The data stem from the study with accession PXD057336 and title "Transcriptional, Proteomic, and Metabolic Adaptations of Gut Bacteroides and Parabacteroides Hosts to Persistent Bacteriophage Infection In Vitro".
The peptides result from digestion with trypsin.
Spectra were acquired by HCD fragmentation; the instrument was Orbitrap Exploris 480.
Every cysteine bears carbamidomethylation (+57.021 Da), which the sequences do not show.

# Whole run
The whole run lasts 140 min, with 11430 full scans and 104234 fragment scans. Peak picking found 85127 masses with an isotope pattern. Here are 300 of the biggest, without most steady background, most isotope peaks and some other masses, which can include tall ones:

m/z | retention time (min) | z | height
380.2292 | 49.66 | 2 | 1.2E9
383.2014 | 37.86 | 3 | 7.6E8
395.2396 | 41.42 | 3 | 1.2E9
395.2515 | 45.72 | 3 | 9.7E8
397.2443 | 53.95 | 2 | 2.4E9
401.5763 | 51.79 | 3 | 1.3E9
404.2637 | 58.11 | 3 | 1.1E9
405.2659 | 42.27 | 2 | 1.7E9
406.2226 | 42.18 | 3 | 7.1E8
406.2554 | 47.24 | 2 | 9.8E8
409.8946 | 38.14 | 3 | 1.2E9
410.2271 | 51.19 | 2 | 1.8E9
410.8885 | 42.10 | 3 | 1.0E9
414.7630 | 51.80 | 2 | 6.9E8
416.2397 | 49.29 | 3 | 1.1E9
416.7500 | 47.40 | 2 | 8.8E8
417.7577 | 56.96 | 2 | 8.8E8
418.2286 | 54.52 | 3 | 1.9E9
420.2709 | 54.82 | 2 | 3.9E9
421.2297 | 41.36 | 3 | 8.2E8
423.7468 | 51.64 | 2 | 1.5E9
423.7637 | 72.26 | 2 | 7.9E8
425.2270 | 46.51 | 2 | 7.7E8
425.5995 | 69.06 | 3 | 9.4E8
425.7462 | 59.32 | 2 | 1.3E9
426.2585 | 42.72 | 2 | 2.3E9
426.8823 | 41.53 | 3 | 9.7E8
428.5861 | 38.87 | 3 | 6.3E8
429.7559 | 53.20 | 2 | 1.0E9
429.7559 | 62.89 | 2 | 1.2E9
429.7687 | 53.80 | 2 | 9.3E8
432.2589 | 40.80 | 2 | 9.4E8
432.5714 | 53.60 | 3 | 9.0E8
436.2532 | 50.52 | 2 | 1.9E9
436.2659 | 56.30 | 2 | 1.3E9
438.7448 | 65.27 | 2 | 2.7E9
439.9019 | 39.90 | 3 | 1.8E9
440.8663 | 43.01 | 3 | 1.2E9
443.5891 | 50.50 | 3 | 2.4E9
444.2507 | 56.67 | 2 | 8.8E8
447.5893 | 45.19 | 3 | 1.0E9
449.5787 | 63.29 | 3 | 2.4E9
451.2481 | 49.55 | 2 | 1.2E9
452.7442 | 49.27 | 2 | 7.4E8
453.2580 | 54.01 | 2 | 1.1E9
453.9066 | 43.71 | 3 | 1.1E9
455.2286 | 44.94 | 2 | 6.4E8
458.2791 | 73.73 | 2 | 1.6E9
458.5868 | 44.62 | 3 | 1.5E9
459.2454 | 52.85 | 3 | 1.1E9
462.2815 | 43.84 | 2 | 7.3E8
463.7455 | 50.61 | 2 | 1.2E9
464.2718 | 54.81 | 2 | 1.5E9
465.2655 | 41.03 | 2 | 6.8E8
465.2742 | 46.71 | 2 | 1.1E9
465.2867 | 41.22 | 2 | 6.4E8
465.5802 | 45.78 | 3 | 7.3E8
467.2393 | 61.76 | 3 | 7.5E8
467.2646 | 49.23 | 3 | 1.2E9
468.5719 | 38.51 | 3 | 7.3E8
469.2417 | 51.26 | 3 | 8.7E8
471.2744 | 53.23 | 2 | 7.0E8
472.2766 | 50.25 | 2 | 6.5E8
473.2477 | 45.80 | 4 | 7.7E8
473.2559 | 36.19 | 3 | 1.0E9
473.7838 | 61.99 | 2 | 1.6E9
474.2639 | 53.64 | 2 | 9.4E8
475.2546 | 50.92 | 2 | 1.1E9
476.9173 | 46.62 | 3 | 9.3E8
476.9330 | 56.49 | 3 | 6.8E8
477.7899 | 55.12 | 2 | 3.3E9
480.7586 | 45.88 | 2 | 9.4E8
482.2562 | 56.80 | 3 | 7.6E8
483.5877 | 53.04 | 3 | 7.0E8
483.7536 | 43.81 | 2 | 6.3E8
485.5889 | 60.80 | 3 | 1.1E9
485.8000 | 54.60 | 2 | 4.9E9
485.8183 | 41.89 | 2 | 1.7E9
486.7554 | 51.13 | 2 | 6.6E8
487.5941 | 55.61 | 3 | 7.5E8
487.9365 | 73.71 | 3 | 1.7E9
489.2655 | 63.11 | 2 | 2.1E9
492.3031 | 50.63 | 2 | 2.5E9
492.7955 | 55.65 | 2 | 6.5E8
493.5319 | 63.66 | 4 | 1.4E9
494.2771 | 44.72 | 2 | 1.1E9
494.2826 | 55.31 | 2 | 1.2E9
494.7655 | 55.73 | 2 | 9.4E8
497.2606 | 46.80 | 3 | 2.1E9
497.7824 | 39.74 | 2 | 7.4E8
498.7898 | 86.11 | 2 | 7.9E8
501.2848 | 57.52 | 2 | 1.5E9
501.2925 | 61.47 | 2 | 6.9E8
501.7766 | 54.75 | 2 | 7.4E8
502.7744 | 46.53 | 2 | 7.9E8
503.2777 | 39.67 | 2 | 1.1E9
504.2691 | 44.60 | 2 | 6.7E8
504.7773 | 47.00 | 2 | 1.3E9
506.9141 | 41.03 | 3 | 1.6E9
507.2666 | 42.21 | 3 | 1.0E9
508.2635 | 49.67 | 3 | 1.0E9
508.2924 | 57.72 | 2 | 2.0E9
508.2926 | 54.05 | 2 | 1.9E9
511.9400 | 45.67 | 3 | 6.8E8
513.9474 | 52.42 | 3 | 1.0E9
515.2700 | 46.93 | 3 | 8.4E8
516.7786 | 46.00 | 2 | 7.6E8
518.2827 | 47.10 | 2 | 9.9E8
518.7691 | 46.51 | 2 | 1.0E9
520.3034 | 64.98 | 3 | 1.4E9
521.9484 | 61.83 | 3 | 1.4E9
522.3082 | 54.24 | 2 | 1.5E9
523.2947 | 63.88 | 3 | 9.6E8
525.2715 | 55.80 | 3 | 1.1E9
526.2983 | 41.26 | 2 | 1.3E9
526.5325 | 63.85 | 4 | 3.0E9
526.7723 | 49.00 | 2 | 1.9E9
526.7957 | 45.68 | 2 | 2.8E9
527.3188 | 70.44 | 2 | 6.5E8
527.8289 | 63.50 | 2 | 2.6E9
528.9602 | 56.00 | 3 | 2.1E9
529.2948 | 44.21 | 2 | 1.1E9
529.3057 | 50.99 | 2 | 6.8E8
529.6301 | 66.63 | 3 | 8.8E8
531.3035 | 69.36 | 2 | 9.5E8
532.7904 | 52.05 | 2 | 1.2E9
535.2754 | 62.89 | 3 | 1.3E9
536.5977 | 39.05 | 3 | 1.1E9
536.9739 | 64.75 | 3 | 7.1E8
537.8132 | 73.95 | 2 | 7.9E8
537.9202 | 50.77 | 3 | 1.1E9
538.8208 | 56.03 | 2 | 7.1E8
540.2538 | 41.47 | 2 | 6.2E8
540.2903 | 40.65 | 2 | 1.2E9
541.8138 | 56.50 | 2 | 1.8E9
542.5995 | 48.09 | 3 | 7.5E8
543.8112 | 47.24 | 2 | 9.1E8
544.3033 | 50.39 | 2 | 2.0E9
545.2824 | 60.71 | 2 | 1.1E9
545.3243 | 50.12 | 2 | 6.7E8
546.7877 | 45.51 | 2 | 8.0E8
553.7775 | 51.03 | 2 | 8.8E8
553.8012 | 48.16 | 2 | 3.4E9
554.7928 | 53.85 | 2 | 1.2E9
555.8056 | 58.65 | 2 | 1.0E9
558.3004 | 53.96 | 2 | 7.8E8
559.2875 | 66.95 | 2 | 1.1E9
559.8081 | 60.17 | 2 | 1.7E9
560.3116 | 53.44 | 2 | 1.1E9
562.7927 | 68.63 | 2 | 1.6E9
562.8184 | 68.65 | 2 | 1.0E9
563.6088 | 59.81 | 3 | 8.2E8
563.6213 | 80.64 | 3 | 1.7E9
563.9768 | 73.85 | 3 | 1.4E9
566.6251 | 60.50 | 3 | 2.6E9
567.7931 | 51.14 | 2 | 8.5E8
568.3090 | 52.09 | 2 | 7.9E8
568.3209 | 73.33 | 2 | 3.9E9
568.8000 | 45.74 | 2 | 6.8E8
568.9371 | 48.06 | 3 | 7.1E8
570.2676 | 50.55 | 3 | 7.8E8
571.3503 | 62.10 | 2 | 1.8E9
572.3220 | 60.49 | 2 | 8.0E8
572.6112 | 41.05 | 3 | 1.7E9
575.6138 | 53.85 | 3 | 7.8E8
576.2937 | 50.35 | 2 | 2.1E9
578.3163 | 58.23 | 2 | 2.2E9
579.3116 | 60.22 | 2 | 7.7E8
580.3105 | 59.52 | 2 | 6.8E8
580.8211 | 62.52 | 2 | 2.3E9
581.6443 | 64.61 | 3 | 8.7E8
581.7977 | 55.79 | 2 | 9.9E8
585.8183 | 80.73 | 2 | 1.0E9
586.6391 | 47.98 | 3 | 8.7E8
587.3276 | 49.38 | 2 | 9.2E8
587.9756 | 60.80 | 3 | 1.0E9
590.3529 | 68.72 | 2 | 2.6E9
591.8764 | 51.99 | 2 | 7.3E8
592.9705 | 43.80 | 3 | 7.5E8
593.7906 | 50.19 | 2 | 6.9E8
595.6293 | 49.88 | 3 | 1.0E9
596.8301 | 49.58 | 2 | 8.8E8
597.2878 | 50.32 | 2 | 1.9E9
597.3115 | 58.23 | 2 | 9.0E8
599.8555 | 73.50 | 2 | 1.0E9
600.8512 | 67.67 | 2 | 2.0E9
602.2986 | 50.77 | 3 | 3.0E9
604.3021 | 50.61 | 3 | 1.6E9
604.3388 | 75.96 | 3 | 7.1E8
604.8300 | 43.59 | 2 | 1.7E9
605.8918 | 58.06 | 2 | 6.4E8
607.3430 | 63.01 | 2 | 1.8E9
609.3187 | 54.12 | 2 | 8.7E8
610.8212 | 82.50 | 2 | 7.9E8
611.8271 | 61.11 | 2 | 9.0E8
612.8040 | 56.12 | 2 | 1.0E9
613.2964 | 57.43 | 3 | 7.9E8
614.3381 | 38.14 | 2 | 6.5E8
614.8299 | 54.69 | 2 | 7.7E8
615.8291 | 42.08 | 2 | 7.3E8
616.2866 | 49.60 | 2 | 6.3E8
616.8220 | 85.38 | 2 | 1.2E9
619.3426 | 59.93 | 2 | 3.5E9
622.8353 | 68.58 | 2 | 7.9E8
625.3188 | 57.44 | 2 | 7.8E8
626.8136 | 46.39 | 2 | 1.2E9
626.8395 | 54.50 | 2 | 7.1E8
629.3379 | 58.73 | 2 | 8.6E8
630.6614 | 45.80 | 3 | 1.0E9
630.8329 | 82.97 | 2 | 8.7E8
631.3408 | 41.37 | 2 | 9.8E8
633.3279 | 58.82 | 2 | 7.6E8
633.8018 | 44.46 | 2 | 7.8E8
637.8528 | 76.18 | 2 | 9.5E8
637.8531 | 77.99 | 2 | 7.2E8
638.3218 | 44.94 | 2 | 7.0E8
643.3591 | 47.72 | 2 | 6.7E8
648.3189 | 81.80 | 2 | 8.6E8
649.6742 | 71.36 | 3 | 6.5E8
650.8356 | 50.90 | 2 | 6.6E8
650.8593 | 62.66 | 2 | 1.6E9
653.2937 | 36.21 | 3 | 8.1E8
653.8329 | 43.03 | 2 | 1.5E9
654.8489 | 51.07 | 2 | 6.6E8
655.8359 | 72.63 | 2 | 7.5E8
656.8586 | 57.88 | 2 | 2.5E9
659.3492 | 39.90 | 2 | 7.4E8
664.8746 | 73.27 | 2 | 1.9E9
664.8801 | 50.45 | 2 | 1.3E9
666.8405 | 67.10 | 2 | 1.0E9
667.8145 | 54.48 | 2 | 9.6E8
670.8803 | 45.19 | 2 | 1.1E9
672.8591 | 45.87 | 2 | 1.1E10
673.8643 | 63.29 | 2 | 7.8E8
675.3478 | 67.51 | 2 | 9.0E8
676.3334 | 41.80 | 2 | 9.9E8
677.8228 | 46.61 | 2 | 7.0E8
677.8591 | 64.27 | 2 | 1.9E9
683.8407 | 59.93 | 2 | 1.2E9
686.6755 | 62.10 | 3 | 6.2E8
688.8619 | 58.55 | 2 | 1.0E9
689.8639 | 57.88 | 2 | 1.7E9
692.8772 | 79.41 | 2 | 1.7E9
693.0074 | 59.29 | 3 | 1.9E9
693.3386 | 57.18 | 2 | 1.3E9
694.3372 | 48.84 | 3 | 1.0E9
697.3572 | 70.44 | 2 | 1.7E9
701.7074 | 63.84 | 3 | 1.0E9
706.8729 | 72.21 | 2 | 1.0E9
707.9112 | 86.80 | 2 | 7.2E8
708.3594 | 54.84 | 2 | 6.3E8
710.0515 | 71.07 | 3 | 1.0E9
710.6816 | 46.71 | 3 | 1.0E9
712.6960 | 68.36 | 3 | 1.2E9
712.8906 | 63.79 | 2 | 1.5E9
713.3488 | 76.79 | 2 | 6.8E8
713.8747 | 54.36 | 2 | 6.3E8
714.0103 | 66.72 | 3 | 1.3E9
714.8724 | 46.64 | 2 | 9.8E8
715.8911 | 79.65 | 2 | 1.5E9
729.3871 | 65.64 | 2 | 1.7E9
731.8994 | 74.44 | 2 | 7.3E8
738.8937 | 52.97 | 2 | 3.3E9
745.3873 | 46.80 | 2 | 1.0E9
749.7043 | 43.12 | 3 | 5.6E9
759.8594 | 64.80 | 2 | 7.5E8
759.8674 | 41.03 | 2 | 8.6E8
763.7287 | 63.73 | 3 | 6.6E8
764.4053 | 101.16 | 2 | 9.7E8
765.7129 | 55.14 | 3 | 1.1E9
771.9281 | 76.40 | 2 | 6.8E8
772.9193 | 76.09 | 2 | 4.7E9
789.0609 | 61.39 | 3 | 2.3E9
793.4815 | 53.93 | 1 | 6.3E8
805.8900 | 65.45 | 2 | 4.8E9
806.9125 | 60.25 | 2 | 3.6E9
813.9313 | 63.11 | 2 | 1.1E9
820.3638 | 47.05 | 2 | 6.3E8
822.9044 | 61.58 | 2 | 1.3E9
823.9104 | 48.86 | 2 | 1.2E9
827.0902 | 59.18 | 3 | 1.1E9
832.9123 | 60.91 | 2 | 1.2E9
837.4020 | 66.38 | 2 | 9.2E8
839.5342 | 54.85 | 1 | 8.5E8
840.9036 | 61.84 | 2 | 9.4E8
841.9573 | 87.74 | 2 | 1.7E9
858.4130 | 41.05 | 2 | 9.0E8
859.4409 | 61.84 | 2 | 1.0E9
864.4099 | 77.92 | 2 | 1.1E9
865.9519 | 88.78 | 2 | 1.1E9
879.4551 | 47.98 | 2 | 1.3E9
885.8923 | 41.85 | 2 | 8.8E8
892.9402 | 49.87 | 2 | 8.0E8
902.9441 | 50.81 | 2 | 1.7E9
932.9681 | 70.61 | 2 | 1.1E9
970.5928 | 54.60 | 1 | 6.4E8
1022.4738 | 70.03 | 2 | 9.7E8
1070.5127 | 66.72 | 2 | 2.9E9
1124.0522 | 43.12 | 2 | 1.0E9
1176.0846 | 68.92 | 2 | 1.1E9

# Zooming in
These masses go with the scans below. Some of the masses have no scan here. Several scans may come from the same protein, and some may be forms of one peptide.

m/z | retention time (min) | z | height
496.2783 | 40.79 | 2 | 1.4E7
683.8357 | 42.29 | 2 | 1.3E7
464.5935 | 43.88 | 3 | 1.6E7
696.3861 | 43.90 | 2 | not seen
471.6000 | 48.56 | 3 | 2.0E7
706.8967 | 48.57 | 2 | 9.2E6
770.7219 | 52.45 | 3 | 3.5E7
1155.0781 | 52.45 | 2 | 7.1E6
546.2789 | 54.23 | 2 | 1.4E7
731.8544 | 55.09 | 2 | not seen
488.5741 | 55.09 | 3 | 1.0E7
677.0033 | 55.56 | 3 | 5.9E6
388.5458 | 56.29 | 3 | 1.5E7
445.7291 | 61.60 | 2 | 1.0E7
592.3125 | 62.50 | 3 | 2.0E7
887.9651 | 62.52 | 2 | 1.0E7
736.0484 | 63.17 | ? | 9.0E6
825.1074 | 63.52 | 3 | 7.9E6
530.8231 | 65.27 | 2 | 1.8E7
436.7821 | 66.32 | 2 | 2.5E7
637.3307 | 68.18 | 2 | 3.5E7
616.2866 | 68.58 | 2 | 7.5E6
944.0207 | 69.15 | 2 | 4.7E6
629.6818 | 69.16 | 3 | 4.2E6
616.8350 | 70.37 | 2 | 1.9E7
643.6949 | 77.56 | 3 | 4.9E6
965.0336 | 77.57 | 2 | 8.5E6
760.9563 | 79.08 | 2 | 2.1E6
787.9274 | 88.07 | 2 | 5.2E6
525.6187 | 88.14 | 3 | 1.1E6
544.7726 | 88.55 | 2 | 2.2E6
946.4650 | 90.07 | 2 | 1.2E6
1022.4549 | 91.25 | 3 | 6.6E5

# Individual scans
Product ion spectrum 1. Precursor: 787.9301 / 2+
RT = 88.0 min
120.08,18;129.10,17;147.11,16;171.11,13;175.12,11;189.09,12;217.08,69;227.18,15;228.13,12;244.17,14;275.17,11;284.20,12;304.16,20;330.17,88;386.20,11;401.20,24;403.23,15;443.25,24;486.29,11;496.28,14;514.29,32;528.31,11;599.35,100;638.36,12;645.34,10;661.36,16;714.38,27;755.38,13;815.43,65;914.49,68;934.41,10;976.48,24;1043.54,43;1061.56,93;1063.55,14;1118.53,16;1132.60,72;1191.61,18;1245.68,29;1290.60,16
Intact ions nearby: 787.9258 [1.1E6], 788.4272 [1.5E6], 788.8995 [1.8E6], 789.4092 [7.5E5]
Peptide call: SEILAFVTDPVQQK (confidence 0.90)
Protein: Gliding motility protein GldM (gldM, A0A414L0T0, Bacteroides intestinalis)
Assignments:
120.08 F immonium
129.10 y1-H2O
147.11 y1
189.09 a2
217.08 b2
227.18 int IL
228.13 int VQ
275.17 y2
330.17 b3
386.20 y3-NH3
403.23 y3
443.25 b4
486.29 a5
496.28 b5-H2O
514.29 b5
599.35 y5
661.36 b6
714.38 y6
815.43 y7
914.49 y8
1061.56 y9
1132.60 y10
1245.68 y11

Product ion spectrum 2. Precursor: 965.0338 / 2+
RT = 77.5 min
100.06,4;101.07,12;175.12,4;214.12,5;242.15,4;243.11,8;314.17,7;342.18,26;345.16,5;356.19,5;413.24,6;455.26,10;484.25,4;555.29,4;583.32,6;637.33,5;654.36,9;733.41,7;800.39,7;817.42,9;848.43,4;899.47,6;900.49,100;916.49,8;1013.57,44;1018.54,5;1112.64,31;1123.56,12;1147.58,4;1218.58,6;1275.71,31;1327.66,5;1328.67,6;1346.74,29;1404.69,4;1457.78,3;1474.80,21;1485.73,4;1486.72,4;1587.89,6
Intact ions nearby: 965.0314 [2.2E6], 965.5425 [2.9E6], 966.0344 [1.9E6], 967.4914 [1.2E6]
Peptide call: VNQLQAYVIPTSQNVVR (confidence 0.99)
Protein: a variant or close relative of Gliding motility protein GldM (gldM, A0A414L0T0, Bacteroides intestinalis)
Assignments:
101.07 Q immonium
175.12 y1
214.12 b2
242.15 int QL
243.11 int NQ
342.18 b3
356.19 int NQL
455.26 b4
484.25 int NQLQ
583.32 b5
637.33 b6-NH3
654.36 b6
800.39 b7-NH3
817.42 b7
899.47 b8-NH3
900.49 y8
916.49 b8
1013.57 y9
1112.64 y10
1275.71 y11
1346.74 y12
1457.78 y13-NH3
1474.80 y13
1587.89 y14

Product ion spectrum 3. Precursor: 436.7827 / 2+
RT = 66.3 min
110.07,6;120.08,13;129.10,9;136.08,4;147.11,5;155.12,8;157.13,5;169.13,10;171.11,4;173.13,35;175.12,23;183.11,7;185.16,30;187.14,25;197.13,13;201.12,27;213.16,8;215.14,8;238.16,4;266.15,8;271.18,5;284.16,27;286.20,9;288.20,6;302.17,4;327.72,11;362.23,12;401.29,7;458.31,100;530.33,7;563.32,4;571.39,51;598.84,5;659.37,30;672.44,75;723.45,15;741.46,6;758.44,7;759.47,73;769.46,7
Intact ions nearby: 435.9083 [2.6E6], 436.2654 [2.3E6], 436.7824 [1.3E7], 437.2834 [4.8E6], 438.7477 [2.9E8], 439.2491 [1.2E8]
Peptide call: LSTIGLLR (confidence 0.99)
Protein: TlpA family protein disulfide reductase (DWX27_19070, A0AAQ0LK74, Bacteroides intestinalis)
Assignments:
171.11 int IG
173.13 a2
175.12 y1
183.11 b2-H2O
187.14 int TI-CO
197.13 int TI-H2O
201.12 b2
215.14 int TI
271.18 y2-NH3
284.16 b3-H2O
286.20 y5++
288.20 y2
302.17 b3
327.72 y6-H2O++
401.29 y3
458.31 y4
571.39 y5
672.44 y6
741.46 y7-H2O
759.47 y7

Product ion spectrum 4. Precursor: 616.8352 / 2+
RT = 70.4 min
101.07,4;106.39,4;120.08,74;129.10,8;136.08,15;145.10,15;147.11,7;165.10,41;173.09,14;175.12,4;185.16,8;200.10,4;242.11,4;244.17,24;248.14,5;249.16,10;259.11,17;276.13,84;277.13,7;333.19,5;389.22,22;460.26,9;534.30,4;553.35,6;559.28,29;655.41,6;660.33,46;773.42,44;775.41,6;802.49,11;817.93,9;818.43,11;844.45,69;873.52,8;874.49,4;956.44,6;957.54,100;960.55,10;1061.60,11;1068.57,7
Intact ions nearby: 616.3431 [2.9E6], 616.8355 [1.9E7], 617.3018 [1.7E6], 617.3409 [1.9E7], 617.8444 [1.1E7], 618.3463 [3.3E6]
Peptide call: FQLAITPEGTR (confidence 0.99)
Protein: Acyltransferase (DWX27_17325, A0A3E4KUA5, Bacteroides intestinalis)
Assignments:
101.07 Q immonium
120.08 F immonium
175.12 y1
248.14 a2
259.11 b2-NH3
276.13 b2
333.19 y3
389.22 b3
460.26 b4
534.30 y10-H2O++
559.28 y5
660.33 y6
773.42 y7
844.45 y8
957.54 y9
1068.57 y10-NH3
Apparently also in the isolation window: TATSAFLQGIPK, charge 2, m/z 617.35; its peaks: y1 147.11, b2 173.09, y2 244.17, y6 655.41, y7 802.49, y8 873.52, y9 960.55, y10 1061.60

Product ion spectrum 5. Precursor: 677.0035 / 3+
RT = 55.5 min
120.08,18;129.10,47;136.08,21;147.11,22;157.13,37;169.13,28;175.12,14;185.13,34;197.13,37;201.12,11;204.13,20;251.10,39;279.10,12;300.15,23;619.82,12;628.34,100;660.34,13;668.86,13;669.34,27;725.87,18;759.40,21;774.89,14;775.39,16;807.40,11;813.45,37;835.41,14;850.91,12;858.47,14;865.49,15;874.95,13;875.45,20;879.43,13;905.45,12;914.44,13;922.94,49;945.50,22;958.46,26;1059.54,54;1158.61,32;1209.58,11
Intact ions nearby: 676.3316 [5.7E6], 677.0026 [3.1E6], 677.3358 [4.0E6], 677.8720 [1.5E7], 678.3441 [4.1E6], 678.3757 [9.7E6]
Peptide call: IASGSYLQDNN[Deamidated]GKTYQLR (confidence 0.85); or IASGSYLQDN[Deamidated]NGKTYQLR (confidence 0.10)
Too few site-determining ions to place the modification firmly.
Protein: TlpA family protein disulfide reductase (DWX27_19070, A0AAQ0LK74, Bacteroides intestinalis)
Assignments, taking the likeliest candidate:
136.08 Y immonium
157.13 a2
175.12 y1
185.13 b2
725.87 y12++
807.40 y13++
850.91 y14++
865.49 y7
879.43 y15++
922.94 y16++
958.46 y17++
1209.58 y10

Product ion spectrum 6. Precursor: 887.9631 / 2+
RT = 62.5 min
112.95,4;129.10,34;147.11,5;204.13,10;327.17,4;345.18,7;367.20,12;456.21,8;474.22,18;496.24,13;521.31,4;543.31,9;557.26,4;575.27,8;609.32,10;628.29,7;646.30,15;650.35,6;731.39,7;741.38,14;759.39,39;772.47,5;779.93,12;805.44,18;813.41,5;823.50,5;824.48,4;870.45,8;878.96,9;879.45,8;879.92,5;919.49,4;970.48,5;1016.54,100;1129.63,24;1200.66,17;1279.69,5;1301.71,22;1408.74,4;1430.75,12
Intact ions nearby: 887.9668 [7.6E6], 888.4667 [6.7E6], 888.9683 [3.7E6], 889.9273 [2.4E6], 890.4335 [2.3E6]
Peptide call: TDKETALPNPVIEYGK (confidence 0.99)
Protein: TlpA family protein disulfide reductase (DWX27_19070, A0AAQ0LK74, Bacteroides intestinalis)
Assignments:
129.10 y1-H2O
147.11 y1
204.13 y2
327.17 b3-H2O
345.18 b3
367.20 y3
456.21 b4-H2O
474.22 b4
496.24 y4
521.31 int PNPVI
557.26 b5-H2O
575.27 b5
609.32 y5
628.29 b6-H2O
646.30 b6
650.35 int PNPVIE
731.39 a7
741.38 b7-H2O
759.39 b7
779.93 y14++
805.44 y7
878.96 precursor-H2O++
879.45 precursor-NH3++
919.49 y8
970.48 b9
1016.54 y9
1129.63 y10
1200.66 y11
1279.69 b12
1301.71 y12
1408.74 b13
1430.75 y13

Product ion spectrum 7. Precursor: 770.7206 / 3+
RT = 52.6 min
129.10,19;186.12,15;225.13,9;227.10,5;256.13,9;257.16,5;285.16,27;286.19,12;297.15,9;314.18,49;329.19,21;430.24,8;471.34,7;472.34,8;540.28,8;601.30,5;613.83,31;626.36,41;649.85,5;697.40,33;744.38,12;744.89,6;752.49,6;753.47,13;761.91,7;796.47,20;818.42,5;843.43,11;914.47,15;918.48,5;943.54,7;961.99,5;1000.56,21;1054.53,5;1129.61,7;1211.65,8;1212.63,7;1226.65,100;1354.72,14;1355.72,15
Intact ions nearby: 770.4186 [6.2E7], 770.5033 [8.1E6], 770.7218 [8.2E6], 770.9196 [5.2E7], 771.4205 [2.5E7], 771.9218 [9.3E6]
Peptide call: no confident match

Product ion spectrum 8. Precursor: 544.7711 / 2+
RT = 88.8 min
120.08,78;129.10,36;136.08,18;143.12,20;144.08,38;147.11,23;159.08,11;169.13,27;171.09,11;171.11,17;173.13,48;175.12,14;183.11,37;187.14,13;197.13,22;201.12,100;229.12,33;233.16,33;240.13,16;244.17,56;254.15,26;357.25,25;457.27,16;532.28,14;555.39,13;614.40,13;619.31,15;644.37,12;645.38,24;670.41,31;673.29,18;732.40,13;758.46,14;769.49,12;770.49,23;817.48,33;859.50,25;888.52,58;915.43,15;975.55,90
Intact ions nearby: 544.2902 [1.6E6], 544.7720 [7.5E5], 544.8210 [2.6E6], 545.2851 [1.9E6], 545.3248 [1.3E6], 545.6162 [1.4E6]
Peptide call: NPENFALGNI (confidence 0.60); or something else (confidence 0.40)
Protein: Acyltransferase (DWX27_17325, A0A3E4KUA5, Bacteroides intestinalis), if the peptide is right
Assignments:
120.08 F immonium
229.12 y2-NH3
673.29 b6
Apparently also in the isolation window: ISAFDVVLPK, charge 2, m/z 544.82; its peaks: y1 147.11, b2 201.12, y2 244.17, y3 357.25, y5 555.39, y6 670.41, y7 817.48, y8 888.52, y9 975.55

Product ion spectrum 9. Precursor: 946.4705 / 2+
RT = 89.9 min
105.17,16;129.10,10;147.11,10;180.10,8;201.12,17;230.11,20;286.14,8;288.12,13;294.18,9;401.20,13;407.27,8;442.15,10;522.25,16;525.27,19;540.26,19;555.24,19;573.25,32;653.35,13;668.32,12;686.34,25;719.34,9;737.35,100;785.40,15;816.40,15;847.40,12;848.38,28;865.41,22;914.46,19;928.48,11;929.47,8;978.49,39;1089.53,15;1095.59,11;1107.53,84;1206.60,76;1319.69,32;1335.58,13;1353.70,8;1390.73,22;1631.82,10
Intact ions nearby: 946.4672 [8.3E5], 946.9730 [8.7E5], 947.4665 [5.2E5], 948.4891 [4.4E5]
Peptide call: GDISEALVEIQPDGSFSK (confidence 0.98)
Protein: TlpA family protein disulfide reductase (DWX27_19070, A0AAQ0LK74, Bacteroides intestinalis)
Assignments:
129.10 y1-H2O
147.11 y1
201.12 int IS
286.14 b3
288.12 int SEA
401.20 int ISEA
525.27 y5
555.24 b6-H2O
573.25 b6
686.34 b7
719.34 y7-H2O
737.35 y7
785.40 b8
847.40 y8-H2O
848.38 y8-NH3
865.41 y8
978.49 y9
1089.53 y10-H2O
1107.53 y10
1206.60 y11
1319.69 y12
1390.73 y13

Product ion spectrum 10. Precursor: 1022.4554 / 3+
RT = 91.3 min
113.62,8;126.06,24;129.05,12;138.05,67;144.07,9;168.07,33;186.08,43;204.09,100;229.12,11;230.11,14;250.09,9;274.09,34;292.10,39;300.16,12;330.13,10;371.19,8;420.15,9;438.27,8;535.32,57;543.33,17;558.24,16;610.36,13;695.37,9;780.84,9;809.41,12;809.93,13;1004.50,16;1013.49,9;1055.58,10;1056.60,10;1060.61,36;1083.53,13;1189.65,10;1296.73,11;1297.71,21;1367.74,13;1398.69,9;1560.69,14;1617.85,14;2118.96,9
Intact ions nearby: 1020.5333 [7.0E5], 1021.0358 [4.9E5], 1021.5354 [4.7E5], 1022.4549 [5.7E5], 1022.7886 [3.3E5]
Peptide call: no peptide assigned

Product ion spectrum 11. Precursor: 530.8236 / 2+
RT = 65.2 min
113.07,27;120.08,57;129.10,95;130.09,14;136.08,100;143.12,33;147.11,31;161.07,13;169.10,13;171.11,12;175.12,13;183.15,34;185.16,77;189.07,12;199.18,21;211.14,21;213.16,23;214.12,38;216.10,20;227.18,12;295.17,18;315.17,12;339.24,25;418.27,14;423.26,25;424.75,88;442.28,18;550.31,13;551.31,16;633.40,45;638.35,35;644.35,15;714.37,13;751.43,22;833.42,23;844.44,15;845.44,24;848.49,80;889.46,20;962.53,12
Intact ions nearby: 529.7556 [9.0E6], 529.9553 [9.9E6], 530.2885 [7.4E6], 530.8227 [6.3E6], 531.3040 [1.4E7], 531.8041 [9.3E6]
Peptide call: VIPLYQSIK (confidence 0.99)
Protein: TlpA family protein disulfide reductase (DWX27_19070, A0AAQ0LK74, Bacteroides intestinalis)
Assignments:
129.10 y1-H2O
130.09 y1-NH3
136.08 Y immonium
147.11 y1
185.16 a2
213.16 b2
424.75 y7++
638.35 y5
751.43 y6
848.49 y7

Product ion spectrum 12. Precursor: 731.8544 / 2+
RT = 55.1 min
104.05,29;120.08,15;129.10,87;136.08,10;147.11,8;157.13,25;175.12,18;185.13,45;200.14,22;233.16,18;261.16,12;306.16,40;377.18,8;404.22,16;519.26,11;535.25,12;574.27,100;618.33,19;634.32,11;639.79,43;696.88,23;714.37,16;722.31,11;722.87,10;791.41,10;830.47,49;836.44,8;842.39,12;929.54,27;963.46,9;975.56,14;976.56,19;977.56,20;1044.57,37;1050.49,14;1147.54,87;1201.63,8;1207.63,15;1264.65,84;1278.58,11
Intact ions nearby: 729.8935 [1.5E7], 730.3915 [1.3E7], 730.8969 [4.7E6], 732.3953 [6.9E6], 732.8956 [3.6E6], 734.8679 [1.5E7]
Peptide call: AIMPSGDIEKDMR (confidence 0.99)
Protein: Acyltransferase (DWX27_17325, A0A3E4KUA5, Bacteroides intestinalis)
Assignments:
104.05 M immonium
157.13 a2
175.12 y1
185.13 b2
306.16 y2
574.27 y10++
639.79 y11++
791.41 y6
963.46 y8
1050.49 y9
1147.54 y10
1278.58 y11
Apparently also in the isolation window: AKGYDVVIVDTAGR, charge 2, m/z 732.40; its peaks: b2 200.14, y4 404.22, b5 535.25, b6 634.32, y8 830.47, y9 929.54, y10 1044.57, y11 1207.63, y12 1264.65

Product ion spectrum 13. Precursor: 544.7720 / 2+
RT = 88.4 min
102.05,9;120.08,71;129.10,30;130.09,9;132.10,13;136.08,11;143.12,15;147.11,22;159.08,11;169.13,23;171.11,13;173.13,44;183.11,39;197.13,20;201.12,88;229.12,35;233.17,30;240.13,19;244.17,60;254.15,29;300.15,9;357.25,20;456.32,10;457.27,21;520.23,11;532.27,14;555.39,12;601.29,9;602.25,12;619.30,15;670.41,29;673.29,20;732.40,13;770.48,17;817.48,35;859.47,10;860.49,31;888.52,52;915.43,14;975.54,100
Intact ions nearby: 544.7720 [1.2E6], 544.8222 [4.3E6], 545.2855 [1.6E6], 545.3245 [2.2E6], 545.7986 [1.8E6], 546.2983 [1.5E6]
Peptide call: NPENFALGNI (confidence 0.90)
Protein: Acyltransferase (DWX27_17325, A0A3E4KUA5, Bacteroides intestinalis)
Assignments:
102.05 E immonium
120.08 F immonium
132.10 y1
229.12 y2-NH3
602.25 b5
673.29 b6
Apparently also in the isolation window: ISAFDVVLPK, charge 2, m/z 544.82; its peaks: y1 147.11, b2 201.12, y2 244.17, y3 357.25, y4 456.32, y5 555.39, y6 670.41, y7 817.48, y8 888.52

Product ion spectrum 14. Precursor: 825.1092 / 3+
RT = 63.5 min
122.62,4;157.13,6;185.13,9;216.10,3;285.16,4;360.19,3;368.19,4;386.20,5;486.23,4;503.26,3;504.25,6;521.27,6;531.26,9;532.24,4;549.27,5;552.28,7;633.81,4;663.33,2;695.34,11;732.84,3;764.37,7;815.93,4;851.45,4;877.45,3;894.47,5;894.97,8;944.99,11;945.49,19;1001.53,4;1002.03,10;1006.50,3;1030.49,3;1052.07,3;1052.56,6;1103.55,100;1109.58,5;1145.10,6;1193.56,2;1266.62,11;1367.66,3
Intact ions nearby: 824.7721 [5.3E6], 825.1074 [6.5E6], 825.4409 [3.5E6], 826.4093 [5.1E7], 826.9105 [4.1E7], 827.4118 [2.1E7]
Peptide call: LAANTLTSAAIQTN[Deamidated]QITREEAQK (confidence 0.40); or LAANTLTSAAIQTNQITREEAQ[Deamidated]K (confidence 0.15); or LAANTLTSAAIQTNQ[Deamidated]ITREEAQK (confidence 0.15); or LAANTLTSAAIQ[Deamidated]TNQITREEAQK (confidence 0.10); or something else (confidence 0.20)
Protein: TlpA family protein disulfide reductase (DWX27_19070, A0AAQ0LK74, Bacteroides intestinalis)
Assignments, taking the likeliest candidate:
157.13 a2
185.13 b2
486.23 int REEA
815.93 y14++
851.45 y15++
894.97 y16++
945.49 y17++
1002.03 y18++
1052.56 y19++
1109.58 y20++
1145.10 y21++

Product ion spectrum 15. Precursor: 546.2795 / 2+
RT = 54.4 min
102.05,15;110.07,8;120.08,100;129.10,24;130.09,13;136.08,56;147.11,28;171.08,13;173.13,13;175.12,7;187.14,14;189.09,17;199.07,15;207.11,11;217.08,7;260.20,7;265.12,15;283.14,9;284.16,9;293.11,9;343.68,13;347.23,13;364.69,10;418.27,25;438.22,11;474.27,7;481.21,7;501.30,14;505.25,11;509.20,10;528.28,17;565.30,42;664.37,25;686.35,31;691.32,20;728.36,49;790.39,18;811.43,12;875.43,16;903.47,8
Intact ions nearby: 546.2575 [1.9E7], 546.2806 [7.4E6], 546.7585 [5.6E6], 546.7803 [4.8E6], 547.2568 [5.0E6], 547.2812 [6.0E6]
Peptide call: TSLVDQMAAR (confidence 0.90)
Protein: Acyltransferase (DWX27_17325, A0A3E4KUA5, Bacteroides intestinalis)
Assignments:
171.08 b2-H2O
175.12 y1
189.09 b2
284.16 b3-H2O
691.32 y6
790.39 y7
903.47 y8
Apparently also in the isolation window: ESFYM[Oxidation]ASLK, charge 2, m/z 546.25; its peaks: y1 147.11, b2 217.08, y2 260.20, y3 347.23, y4 418.27, y5 565.30, y6 728.36, y7 875.43

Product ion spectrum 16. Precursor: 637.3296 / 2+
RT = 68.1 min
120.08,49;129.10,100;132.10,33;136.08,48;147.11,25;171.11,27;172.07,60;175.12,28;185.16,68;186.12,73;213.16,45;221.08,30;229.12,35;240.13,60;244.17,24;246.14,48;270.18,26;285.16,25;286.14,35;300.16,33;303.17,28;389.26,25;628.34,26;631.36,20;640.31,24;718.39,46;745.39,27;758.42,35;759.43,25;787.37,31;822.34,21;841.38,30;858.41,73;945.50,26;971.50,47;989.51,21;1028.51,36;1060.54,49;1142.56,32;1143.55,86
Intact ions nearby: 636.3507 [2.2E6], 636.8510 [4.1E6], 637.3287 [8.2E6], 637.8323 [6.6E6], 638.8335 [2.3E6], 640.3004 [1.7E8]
Against scan 13, the neutral mass is about 185.12 Da heavier. Shared peaks include that scan's y1. Shifted by that mass: that scan's b5 to 787.37 (b7 here), b6 to 858.41 (b8 here).
Peptide call: GKNPENFALGNI (confidence 0.99)
Protein: Acyltransferase (DWX27_17325, A0A3E4KUA5, Bacteroides intestinalis)
Assignments:
120.08 F immonium
132.10 y1
186.12 b2
229.12 y2-NH3
246.14 y2
285.16 y3-H2O
286.14 y3-NH3
300.16 b3
303.17 y3
640.31 b6
787.37 b7
841.38 b8-NH3
858.41 b8
971.50 b9
1028.51 b10
1142.56 b11

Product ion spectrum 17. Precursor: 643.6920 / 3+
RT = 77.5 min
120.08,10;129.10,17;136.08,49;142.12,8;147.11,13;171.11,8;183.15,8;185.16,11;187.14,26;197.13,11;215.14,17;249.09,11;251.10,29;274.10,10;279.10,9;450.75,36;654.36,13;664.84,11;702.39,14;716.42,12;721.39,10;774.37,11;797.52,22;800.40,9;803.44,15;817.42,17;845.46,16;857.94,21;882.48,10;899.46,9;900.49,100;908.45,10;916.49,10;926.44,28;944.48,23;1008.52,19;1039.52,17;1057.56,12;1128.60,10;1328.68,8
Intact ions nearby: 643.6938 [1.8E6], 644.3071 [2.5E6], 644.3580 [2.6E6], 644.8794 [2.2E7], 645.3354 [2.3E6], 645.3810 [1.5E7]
The same neutral mass as scan 2, at another charge and at about the same time. The peaks in common include that scan's b6, b7, b8 and y8.
Peptide call: VNQLQAYVIPTSQNVVR (confidence 0.90)
Protein: a variant or close relative of Gliding motility protein GldM (gldM, A0A414L0T0, Bacteroides intestinalis)
Assignments:
136.08 Y immonium
450.75 y8++
654.36 b6
702.39 y6
800.40 b7-NH3
803.44 y7
817.42 b7
882.48 y8-H2O
899.46 b8-NH3
900.49 y8
916.49 b8
Apparently also in the isolation window: LTSGEIAEALGLTHSNTSK, charge 3, m/z 643.67; its peaks: y1 147.11, b2 215.14, y7 774.37, y9 944.48, y10 1057.56, y11 1128.60, y13 1328.68

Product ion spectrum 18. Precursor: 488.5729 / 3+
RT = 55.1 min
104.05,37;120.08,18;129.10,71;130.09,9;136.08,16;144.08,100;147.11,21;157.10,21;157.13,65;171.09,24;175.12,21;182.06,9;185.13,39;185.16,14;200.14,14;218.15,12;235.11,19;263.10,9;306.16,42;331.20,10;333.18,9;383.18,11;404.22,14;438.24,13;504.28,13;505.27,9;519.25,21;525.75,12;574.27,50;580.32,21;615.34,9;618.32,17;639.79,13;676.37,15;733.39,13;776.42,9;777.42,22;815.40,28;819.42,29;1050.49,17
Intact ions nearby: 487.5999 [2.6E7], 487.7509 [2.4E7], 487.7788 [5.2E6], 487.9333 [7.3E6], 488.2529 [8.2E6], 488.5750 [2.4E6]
Peptide call: AIMPSGDIEKDMR as its M+1 isotope (confidence 0.85); or something else (confidence 0.15)
Protein: Acyltransferase (DWX27_17325, A0A3E4KUA5, Bacteroides intestinalis)
Assignments:
104.05 M immonium
157.13 a2
175.12 y1
185.13 b2
306.16 y2
383.18 y10+++
525.75 y9++
574.27 y10++
639.79 y11++
1050.49 y9

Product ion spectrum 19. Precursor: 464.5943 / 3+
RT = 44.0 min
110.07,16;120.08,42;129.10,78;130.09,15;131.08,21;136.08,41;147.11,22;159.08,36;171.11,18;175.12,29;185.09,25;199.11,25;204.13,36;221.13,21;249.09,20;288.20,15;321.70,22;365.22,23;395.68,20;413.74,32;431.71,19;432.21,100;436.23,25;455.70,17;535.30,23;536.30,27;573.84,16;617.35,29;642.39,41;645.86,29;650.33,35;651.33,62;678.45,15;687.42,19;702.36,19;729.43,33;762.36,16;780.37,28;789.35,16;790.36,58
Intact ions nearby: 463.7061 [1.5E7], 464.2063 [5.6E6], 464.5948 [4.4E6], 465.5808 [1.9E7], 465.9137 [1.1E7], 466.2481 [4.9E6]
Peptide call: TGSGYIARPTAIGK (confidence 0.90)
Protein: Gliding motility protein GldM (gldM, A0A414L0T0, Bacteroides intestinalis)
Assignments:
129.10 y1-H2O
130.09 y1-NH3
131.08 a2
136.08 Y immonium
147.11 y1
159.08 b2
204.13 y2
573.84 y11++
617.35 y12++
645.86 y13++

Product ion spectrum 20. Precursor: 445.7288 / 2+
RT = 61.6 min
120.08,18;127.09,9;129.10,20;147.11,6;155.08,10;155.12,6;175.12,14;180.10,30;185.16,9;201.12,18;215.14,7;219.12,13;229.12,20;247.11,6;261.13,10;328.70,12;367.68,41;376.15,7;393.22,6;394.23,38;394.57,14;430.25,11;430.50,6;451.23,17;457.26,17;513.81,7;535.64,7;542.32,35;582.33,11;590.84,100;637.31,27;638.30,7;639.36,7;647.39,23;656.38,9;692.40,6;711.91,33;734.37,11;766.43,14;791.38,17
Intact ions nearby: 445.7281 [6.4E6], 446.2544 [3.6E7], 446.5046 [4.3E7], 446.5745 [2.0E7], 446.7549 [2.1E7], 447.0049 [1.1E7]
Peptide call: VGPWFER (confidence 0.99)
Protein: Gliding motility protein GldM (gldM, A0A414L0T0, Bacteroides intestinalis)
Assignments:
120.08 F immonium
129.10 a2
175.12 y1
367.68 y5++
451.23 y3
637.31 y4
734.37 y5
791.38 y6

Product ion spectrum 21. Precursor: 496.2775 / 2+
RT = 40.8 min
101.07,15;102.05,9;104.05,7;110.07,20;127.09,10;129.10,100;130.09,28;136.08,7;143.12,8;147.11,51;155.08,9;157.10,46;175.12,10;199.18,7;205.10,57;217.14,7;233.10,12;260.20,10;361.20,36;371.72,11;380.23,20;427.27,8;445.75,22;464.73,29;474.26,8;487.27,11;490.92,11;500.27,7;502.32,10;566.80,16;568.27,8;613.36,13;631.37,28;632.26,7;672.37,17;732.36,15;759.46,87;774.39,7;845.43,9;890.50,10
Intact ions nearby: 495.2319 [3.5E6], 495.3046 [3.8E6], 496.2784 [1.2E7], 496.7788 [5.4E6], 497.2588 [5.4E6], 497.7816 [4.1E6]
Peptide call: TMKEELLK (confidence 0.99)
Protein: TlpA family protein disulfide reductase (DWX27_19070, A0AAQ0LK74, Bacteroides intestinalis)
Assignments:
102.05 E immonium
104.05 M immonium
129.10 y1-H2O
130.09 y1-NH3
147.11 y1
205.10 a2
233.10 b2
260.20 y2
371.72 y6-NH3++
380.23 y6++
445.75 y7++
487.27 precursor-H2O++
500.27 int KEEL
502.32 y4
631.37 y5
732.36 b6
759.46 y6
890.50 y7

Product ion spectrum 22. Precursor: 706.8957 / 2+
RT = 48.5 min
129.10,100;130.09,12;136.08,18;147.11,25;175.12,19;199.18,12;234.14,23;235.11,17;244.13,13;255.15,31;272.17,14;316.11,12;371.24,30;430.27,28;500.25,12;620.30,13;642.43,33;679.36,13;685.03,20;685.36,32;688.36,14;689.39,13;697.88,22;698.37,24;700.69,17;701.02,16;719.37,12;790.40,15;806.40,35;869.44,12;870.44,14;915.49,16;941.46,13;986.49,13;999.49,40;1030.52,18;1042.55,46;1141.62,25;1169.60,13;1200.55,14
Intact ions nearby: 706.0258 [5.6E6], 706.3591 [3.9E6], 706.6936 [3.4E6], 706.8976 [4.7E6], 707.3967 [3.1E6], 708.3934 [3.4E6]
Peptide call: IIRDNLSTEVPR (confidence 0.99)
Protein: Gliding motility protein GldM (gldM, A0A414L0T0, Bacteroides intestinalis)
Assignments:
175.12 y1
199.18 a2
255.15 y2-NH3
272.17 y2
371.24 y3
688.36 y6
915.49 y8
1030.52 y9
1042.55 b9
1141.62 b10
1169.60 y10-NH3

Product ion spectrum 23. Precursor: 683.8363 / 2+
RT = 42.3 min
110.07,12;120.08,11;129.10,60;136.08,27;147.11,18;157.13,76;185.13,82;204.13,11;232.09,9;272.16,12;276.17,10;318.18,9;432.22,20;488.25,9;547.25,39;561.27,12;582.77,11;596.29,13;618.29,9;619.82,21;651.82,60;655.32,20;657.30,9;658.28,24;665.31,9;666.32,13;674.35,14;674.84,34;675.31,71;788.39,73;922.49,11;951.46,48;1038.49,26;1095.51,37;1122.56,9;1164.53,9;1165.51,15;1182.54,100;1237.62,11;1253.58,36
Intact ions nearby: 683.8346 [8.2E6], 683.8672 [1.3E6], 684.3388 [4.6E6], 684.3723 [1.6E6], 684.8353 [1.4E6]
Peptide call: IASGSYLQDNNGK (confidence 0.99)
Protein: TlpA family protein disulfide reductase (DWX27_19070, A0AAQ0LK74, Bacteroides intestinalis)
Assignments:
129.10 y1-H2O
136.08 Y immonium
147.11 y1
157.13 a2
185.13 b2
204.13 y2
232.09 int SGS
272.16 b3
318.18 y3
432.22 y4
547.25 y5
561.27 b6-H2O
582.77 y11-H2O++
618.29 y12-H2O++
657.30 y6-H2O
658.28 y6-NH3
674.35 b7-H2O
675.31 y6
788.39 y7
951.46 y8
1038.49 y9
1095.51 y10
1164.53 y11-H2O
1165.51 y11-NH3
1182.54 y11
1253.58 y12

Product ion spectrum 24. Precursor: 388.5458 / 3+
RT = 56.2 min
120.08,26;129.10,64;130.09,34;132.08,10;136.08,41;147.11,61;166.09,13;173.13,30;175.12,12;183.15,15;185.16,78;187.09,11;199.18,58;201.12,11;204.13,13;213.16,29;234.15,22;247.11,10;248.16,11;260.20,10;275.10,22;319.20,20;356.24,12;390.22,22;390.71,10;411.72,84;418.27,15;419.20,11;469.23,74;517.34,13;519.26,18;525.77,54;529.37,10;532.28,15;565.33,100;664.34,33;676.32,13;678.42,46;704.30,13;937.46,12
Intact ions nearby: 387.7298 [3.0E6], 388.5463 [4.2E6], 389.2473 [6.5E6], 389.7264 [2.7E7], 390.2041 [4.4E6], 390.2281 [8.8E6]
Peptide call: LLDFRPGMSK (confidence 0.99)
Protein: TlpA family protein disulfide reductase (DWX27_19070, A0AAQ0LK74, Bacteroides intestinalis)
Assignments:
120.08 F immonium
129.10 y1-H2O
130.09 y1-NH3
147.11 y1
199.18 a2
234.15 y2
411.72 y7++
419.20 int DFR
469.23 y8++
519.26 y5
525.77 y9++
937.46 y8

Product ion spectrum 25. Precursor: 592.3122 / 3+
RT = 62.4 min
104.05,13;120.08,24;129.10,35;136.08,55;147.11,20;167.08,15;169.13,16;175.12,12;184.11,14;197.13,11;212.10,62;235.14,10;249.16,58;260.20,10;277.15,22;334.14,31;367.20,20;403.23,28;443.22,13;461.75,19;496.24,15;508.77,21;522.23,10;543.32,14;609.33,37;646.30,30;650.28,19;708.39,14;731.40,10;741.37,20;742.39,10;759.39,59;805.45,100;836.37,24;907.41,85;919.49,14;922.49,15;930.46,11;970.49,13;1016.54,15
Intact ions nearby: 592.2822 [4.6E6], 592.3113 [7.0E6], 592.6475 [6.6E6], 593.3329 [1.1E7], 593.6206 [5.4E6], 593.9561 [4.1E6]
The same neutral mass as scan 6, at another charge and at about the same time. Recurring here: scan 6's b9, y1, y3, y4, y5, y7, y8 and y9.
Peptide call: TDKETALPNPVIEYGK (confidence 0.99)
Protein: TlpA family protein disulfide reductase (DWX27_19070, A0AAQ0LK74, Bacteroides intestinalis)
Assignments:
129.10 y1-H2O
136.08 Y immonium
147.11 y1
169.13 int PV-CO
184.11 int PN-CO
197.13 int PV
212.10 int PN
367.20 y3
403.23 y7++
496.24 y4
508.77 y9++
609.33 y5
646.30 b6
708.39 y6
731.40 a7
741.37 b7-H2O
759.39 b7
805.45 y7
919.49 y8
970.49 b9
1016.54 y9

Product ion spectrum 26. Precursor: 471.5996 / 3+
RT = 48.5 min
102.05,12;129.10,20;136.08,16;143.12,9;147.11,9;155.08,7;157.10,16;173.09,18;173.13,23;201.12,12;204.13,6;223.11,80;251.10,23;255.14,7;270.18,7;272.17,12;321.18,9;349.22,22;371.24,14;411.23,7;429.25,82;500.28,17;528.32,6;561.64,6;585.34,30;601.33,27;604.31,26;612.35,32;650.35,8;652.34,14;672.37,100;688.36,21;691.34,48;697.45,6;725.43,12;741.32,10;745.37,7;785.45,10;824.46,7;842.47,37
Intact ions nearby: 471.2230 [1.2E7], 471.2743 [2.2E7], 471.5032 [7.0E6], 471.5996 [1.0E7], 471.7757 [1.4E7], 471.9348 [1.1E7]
Same neutral mass as scan 22, in a different charge state and at about the same time. The peaks in common include that scan's y2, y3 and y6.
Peptide call: IIRDNLSTEVPR (confidence 0.99)
Protein: Gliding motility protein GldM (gldM, A0A414L0T0, Bacteroides intestinalis)
Assignments:
102.05 E immonium
255.14 y2-NH3
272.17 y2
371.24 y3
500.28 y4
601.33 y5
612.35 b5
650.35 y11++
688.36 y6
725.43 b6
Apparently also in the isolation window: VGISGVPGAGK, charge 2, m/z 471.27; its peaks: y1 147.11, b2 157.10, y2 204.13, b3 270.18, y5 429.25, y6 528.32, y7 585.34, y8 672.37, y9 785.45, y10 842.47

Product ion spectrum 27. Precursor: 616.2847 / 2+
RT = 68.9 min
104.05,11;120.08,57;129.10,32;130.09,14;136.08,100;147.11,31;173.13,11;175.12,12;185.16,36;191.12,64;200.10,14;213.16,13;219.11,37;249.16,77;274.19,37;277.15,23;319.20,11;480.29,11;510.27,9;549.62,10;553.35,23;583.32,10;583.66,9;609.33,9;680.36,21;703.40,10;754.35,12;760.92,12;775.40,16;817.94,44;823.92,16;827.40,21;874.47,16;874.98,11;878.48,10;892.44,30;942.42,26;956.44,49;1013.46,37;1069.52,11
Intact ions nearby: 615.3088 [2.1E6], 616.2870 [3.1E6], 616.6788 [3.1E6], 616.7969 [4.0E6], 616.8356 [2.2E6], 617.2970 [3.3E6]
Peptide call: AFAGMDIDTYK (confidence 0.90)
Protein: TlpA family protein disulfide reductase (DWX27_19070, A0AAQ0LK74, Bacteroides intestinalis)
Assignments:
104.05 M immonium
120.08 F immonium
129.10 y1-H2O
130.09 y1-NH3
136.08 Y immonium
147.11 y1
191.12 a2
219.11 b2
942.42 y8
1013.46 y9
Apparently also in the isolation window: YLEM[Oxidation]AEGYIK, charge 2, m/z 616.80; its peaks: b2 277.15, y5 609.33, y6 680.36, y7 827.40, y8 956.44, y9 1069.52

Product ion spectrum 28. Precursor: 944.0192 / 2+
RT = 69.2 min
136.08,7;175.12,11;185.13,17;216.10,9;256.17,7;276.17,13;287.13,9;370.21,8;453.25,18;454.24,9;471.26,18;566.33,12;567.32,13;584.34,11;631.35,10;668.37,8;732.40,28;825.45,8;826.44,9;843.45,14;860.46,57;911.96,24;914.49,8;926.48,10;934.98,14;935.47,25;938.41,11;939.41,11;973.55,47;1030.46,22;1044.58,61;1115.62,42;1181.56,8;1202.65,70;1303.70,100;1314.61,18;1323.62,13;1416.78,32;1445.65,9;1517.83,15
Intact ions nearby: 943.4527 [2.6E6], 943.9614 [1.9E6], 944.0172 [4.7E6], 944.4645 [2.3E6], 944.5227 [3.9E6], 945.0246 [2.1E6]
Peptide call: LAANTLTSAAIQTNQITR (confidence 0.99)
Protein: TlpA family protein disulfide reductase (DWX27_19070, A0AAQ0LK74, Bacteroides intestinalis)
Assignments:
175.12 y1
185.13 b2
216.10 int NT
256.17 b3
276.17 y2
287.13 int ANT
370.21 b4
453.25 b5-H2O
471.26 b5
566.33 b6-H2O
567.32 b6-NH3
584.34 b6
631.35 y5
668.37 b7-NH3
732.40 y6
825.45 b9-H2O
826.44 b9-NH3
843.45 b9
860.46 y7
914.49 b10
973.55 y8
1044.58 y9
1115.62 y10
1202.65 y11
1303.70 y12
1416.78 y13
1517.83 y14

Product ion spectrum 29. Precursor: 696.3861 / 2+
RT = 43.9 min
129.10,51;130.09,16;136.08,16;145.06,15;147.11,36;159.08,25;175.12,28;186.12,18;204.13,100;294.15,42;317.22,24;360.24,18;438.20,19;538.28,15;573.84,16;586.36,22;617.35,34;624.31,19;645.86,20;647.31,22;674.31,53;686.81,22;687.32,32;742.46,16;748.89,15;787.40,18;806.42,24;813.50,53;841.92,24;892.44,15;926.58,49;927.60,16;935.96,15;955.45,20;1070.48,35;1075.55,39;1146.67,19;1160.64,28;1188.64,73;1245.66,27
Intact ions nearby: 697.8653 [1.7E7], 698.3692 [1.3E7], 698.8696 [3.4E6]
Same neutral mass as scan 19, at another charge and at about the same time. Shared peaks include scan 19's b2, y1, y2, y11++, y12++ and y13++.
Peptide call: TGSGYIARPTAIGK (confidence 0.99)
Protein: Gliding motility protein GldM (gldM, A0A414L0T0, Bacteroides intestinalis)
Assignments:
129.10 y1-H2O
130.09 y1-NH3
136.08 Y immonium
145.06 int GS
147.11 y1
159.08 b2
186.12 y2-H2O
204.13 y2
317.22 y3
538.28 b11++
573.84 y11++
586.36 y6
617.35 y12++
645.86 y13++
742.46 y7
806.42 b8
813.50 y8
926.58 y9
1075.55 b11
1146.67 y11
1160.64 a12
1188.64 b12
1245.66 b13

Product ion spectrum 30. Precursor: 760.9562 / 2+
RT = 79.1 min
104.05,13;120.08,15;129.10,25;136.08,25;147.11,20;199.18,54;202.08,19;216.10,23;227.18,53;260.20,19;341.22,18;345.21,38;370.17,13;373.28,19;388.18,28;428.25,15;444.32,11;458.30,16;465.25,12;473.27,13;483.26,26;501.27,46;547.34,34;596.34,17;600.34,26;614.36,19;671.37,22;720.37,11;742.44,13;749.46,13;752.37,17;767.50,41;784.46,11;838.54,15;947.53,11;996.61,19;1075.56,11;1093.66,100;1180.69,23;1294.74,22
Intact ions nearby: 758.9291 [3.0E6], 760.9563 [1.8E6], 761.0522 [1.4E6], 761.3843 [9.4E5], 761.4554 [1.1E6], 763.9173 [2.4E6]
Peptide call: LLNSPSAAPIVLPTK (confidence 0.99)
Protein: Uncharacterized protein (HMPREF2531_03704, A0A139L182, Bacteroides intestinalis)
Assignments:
129.10 y1-H2O
147.11 y1
199.18 a2
202.08 int NS
227.18 b2
341.22 b3
345.21 y3
428.25 b4
458.30 y4
547.34 y11++
767.50 y7
838.54 y8
947.53 b10-NH3
996.61 y10
1093.66 y11
1180.69 y12
1294.74 y13

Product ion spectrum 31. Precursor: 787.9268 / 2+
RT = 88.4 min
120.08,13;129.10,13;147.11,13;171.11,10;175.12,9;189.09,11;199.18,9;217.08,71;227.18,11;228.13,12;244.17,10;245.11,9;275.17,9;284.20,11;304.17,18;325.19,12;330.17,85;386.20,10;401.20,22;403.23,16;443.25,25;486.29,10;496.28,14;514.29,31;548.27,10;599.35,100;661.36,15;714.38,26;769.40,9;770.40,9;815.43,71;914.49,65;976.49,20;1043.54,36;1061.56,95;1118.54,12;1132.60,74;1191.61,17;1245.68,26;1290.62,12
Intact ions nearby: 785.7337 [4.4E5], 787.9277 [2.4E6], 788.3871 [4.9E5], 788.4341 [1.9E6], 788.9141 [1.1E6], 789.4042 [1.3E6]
The same precursor as scan 1 and at about the same time. Recurring here: that scan's y3, y5, y6, y7, y8, y9, y10 and y11.
Peptide call: SEILAFVTDPVQQK (confidence 0.99)
Protein: Gliding motility protein GldM (gldM, A0A414L0T0, Bacteroides intestinalis)
Assignments:
120.08 F immonium
129.10 y1-H2O
147.11 y1
189.09 a2
199.18 int IL-CO
217.08 b2
227.18 int IL
228.13 int VQ
275.17 y2
325.19 int PVQ
330.17 b3
386.20 y3-NH3
403.23 y3
443.25 b4
486.29 a5
496.28 b5-H2O
514.29 b5
599.35 y5
661.36 b6
714.38 y6
815.43 y7
914.49 y8
1061.56 y9
1132.60 y10
1245.68 y11

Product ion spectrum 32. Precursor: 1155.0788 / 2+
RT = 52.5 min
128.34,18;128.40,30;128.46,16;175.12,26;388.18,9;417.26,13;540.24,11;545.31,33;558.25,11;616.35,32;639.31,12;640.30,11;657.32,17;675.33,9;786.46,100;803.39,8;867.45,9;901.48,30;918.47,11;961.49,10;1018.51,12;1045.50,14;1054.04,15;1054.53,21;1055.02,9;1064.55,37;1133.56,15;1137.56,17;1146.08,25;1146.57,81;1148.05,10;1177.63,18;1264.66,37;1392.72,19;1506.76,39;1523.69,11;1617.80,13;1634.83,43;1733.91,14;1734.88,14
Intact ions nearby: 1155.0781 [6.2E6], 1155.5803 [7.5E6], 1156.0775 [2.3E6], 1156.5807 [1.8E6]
Peptide call: TTANSTVQNQSLYDGLAGANKR (confidence 0.99)
Protein: Gliding motility protein GldM (gldM, A0A414L0T0, Bacteroides intestinalis)
Assignments:
175.12 y1
388.18 b4
417.26 y3
545.31 y5
558.25 b6-H2O
616.35 y6
657.32 b7-H2O
675.33 b7
786.46 y8
803.39 b8
867.45 y16++
901.48 y9
961.49 y18++
1018.51 y19++
1045.50 b10
1054.04 y20++
1054.53 y20++ 13C
1064.55 y10
1146.08 precursor-H2O++
1146.57 precursor-NH3++
1177.63 y11
1264.66 y12
1392.72 y13
1506.76 y14
1523.69 b14
1617.80 y15-NH3
1634.83 y15
1733.91 y16

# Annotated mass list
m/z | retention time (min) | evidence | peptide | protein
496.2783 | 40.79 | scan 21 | TMKEELLK | TlpA family protein disulfide reductase (A0AAQ0LK74)
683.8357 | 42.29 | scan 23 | IASGSYLQDNNGK | TlpA family protein disulfide reductase (A0AAQ0LK74)
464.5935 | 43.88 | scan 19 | TGSGYIARPTAIGK | gldM
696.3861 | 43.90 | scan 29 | TGSGYIARPTAIGK | gldM
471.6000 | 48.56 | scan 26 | IIRDNLSTEVPR | gldM
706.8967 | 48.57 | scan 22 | IIRDNLSTEVPR | gldM
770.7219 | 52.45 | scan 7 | unknown | -
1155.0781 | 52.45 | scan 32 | TTANSTVQNQSLYDGLAGANKR | gldM
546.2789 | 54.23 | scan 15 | TSLVDQMAAR | Acyltransferase (A0A3E4KUA5)
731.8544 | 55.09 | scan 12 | AIMPSGDIEKDMR | Acyltransferase (A0A3E4KUA5)
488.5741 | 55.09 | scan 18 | AIMPSGDIEKDMR as its M+1 isotope | Acyltransferase (A0A3E4KUA5)
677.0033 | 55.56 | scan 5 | IASGSYLQDNN[Deamidated]GKTYQLR (site uncertain) | TlpA family protein disulfide reductase (A0AAQ0LK74)
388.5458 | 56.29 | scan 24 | LLDFRPGMSK | TlpA family protein disulfide reductase (A0AAQ0LK74)
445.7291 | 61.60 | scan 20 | VGPWFER | gldM
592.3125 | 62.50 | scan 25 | TDKETALPNPVIEYGK | TlpA family protein disulfide reductase (A0AAQ0LK74)
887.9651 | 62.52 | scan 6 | TDKETALPNPVIEYGK | TlpA family protein disulfide reductase (A0AAQ0LK74)
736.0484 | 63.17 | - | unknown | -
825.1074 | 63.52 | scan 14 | LAANTLTSAAIQTN[Deamidated]QITREEAQK (uncertain) | TlpA family protein disulfide reductase (A0AAQ0LK74)
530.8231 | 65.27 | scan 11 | VIPLYQSIK | TlpA family protein disulfide reductase (A0AAQ0LK74)
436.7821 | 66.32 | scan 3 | LSTIGLLR | TlpA family protein disulfide reductase (A0AAQ0LK74)
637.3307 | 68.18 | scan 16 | GKNPENFALGNI | Acyltransferase (A0A3E4KUA5)
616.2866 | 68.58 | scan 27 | AFAGMDIDTYK | TlpA family protein disulfide reductase (A0AAQ0LK74)
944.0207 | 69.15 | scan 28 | LAANTLTSAAIQTNQITR | TlpA family protein disulfide reductase (A0AAQ0LK74)
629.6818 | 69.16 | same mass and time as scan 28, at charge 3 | LAANTLTSAAIQTNQITR | TlpA family protein disulfide reductase (A0AAQ0LK74)
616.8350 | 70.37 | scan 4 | FQLAITPEGTR | Acyltransferase (A0A3E4KUA5)
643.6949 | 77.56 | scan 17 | VNQLQAYVIPTSQNVVR | a variant or close relative of gldM
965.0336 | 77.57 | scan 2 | VNQLQAYVIPTSQNVVR | a variant or close relative of gldM
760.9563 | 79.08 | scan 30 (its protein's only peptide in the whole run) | LLNSPSAAPIVLPTK | Uncharacterized protein (A0A139L182) (rests on one peptide)
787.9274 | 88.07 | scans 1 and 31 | SEILAFVTDPVQQK | gldM
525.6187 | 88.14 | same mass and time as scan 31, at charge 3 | SEILAFVTDPVQQK | gldM
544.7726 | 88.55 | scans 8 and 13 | NPENFALGNI | Acyltransferase (A0A3E4KUA5)
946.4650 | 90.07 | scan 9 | GDISEALVEIQPDGSFSK | TlpA family protein disulfide reductase (A0AAQ0LK74)
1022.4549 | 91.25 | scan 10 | unknown | -

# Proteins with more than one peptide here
- Scans 1, 2, 17, 19, 20, 22, 26, 29, 31 and 32: 6 peptides of Gliding motility protein GldM (gldM, A0A414L0T0, Bacteroides intestinalis) or of its close relatives.
- Scans 3, 5, 6, 9, 11, 14, 21, 23, 24, 25, 27 and 28: 11 peptides of TlpA family protein disulfide reductase (DWX27_19070, A0AAQ0LK74, Bacteroides intestinalis). These scans cover residues 67-84, 157-172, 179-188, 200-217, 306-316, 349-379, 443-451 and 622-629 of its 633 residues.
- Scans 4, 12, 13, 15, 16 and 18: 5 peptides of Acyltransferase (DWX27_17325, A0A3E4KUA5, Bacteroides intestinalis). These scans cover residues 86-95, 102-112, 150-162 and 173-184 of its 184 residues. Scan 8 may belong here too.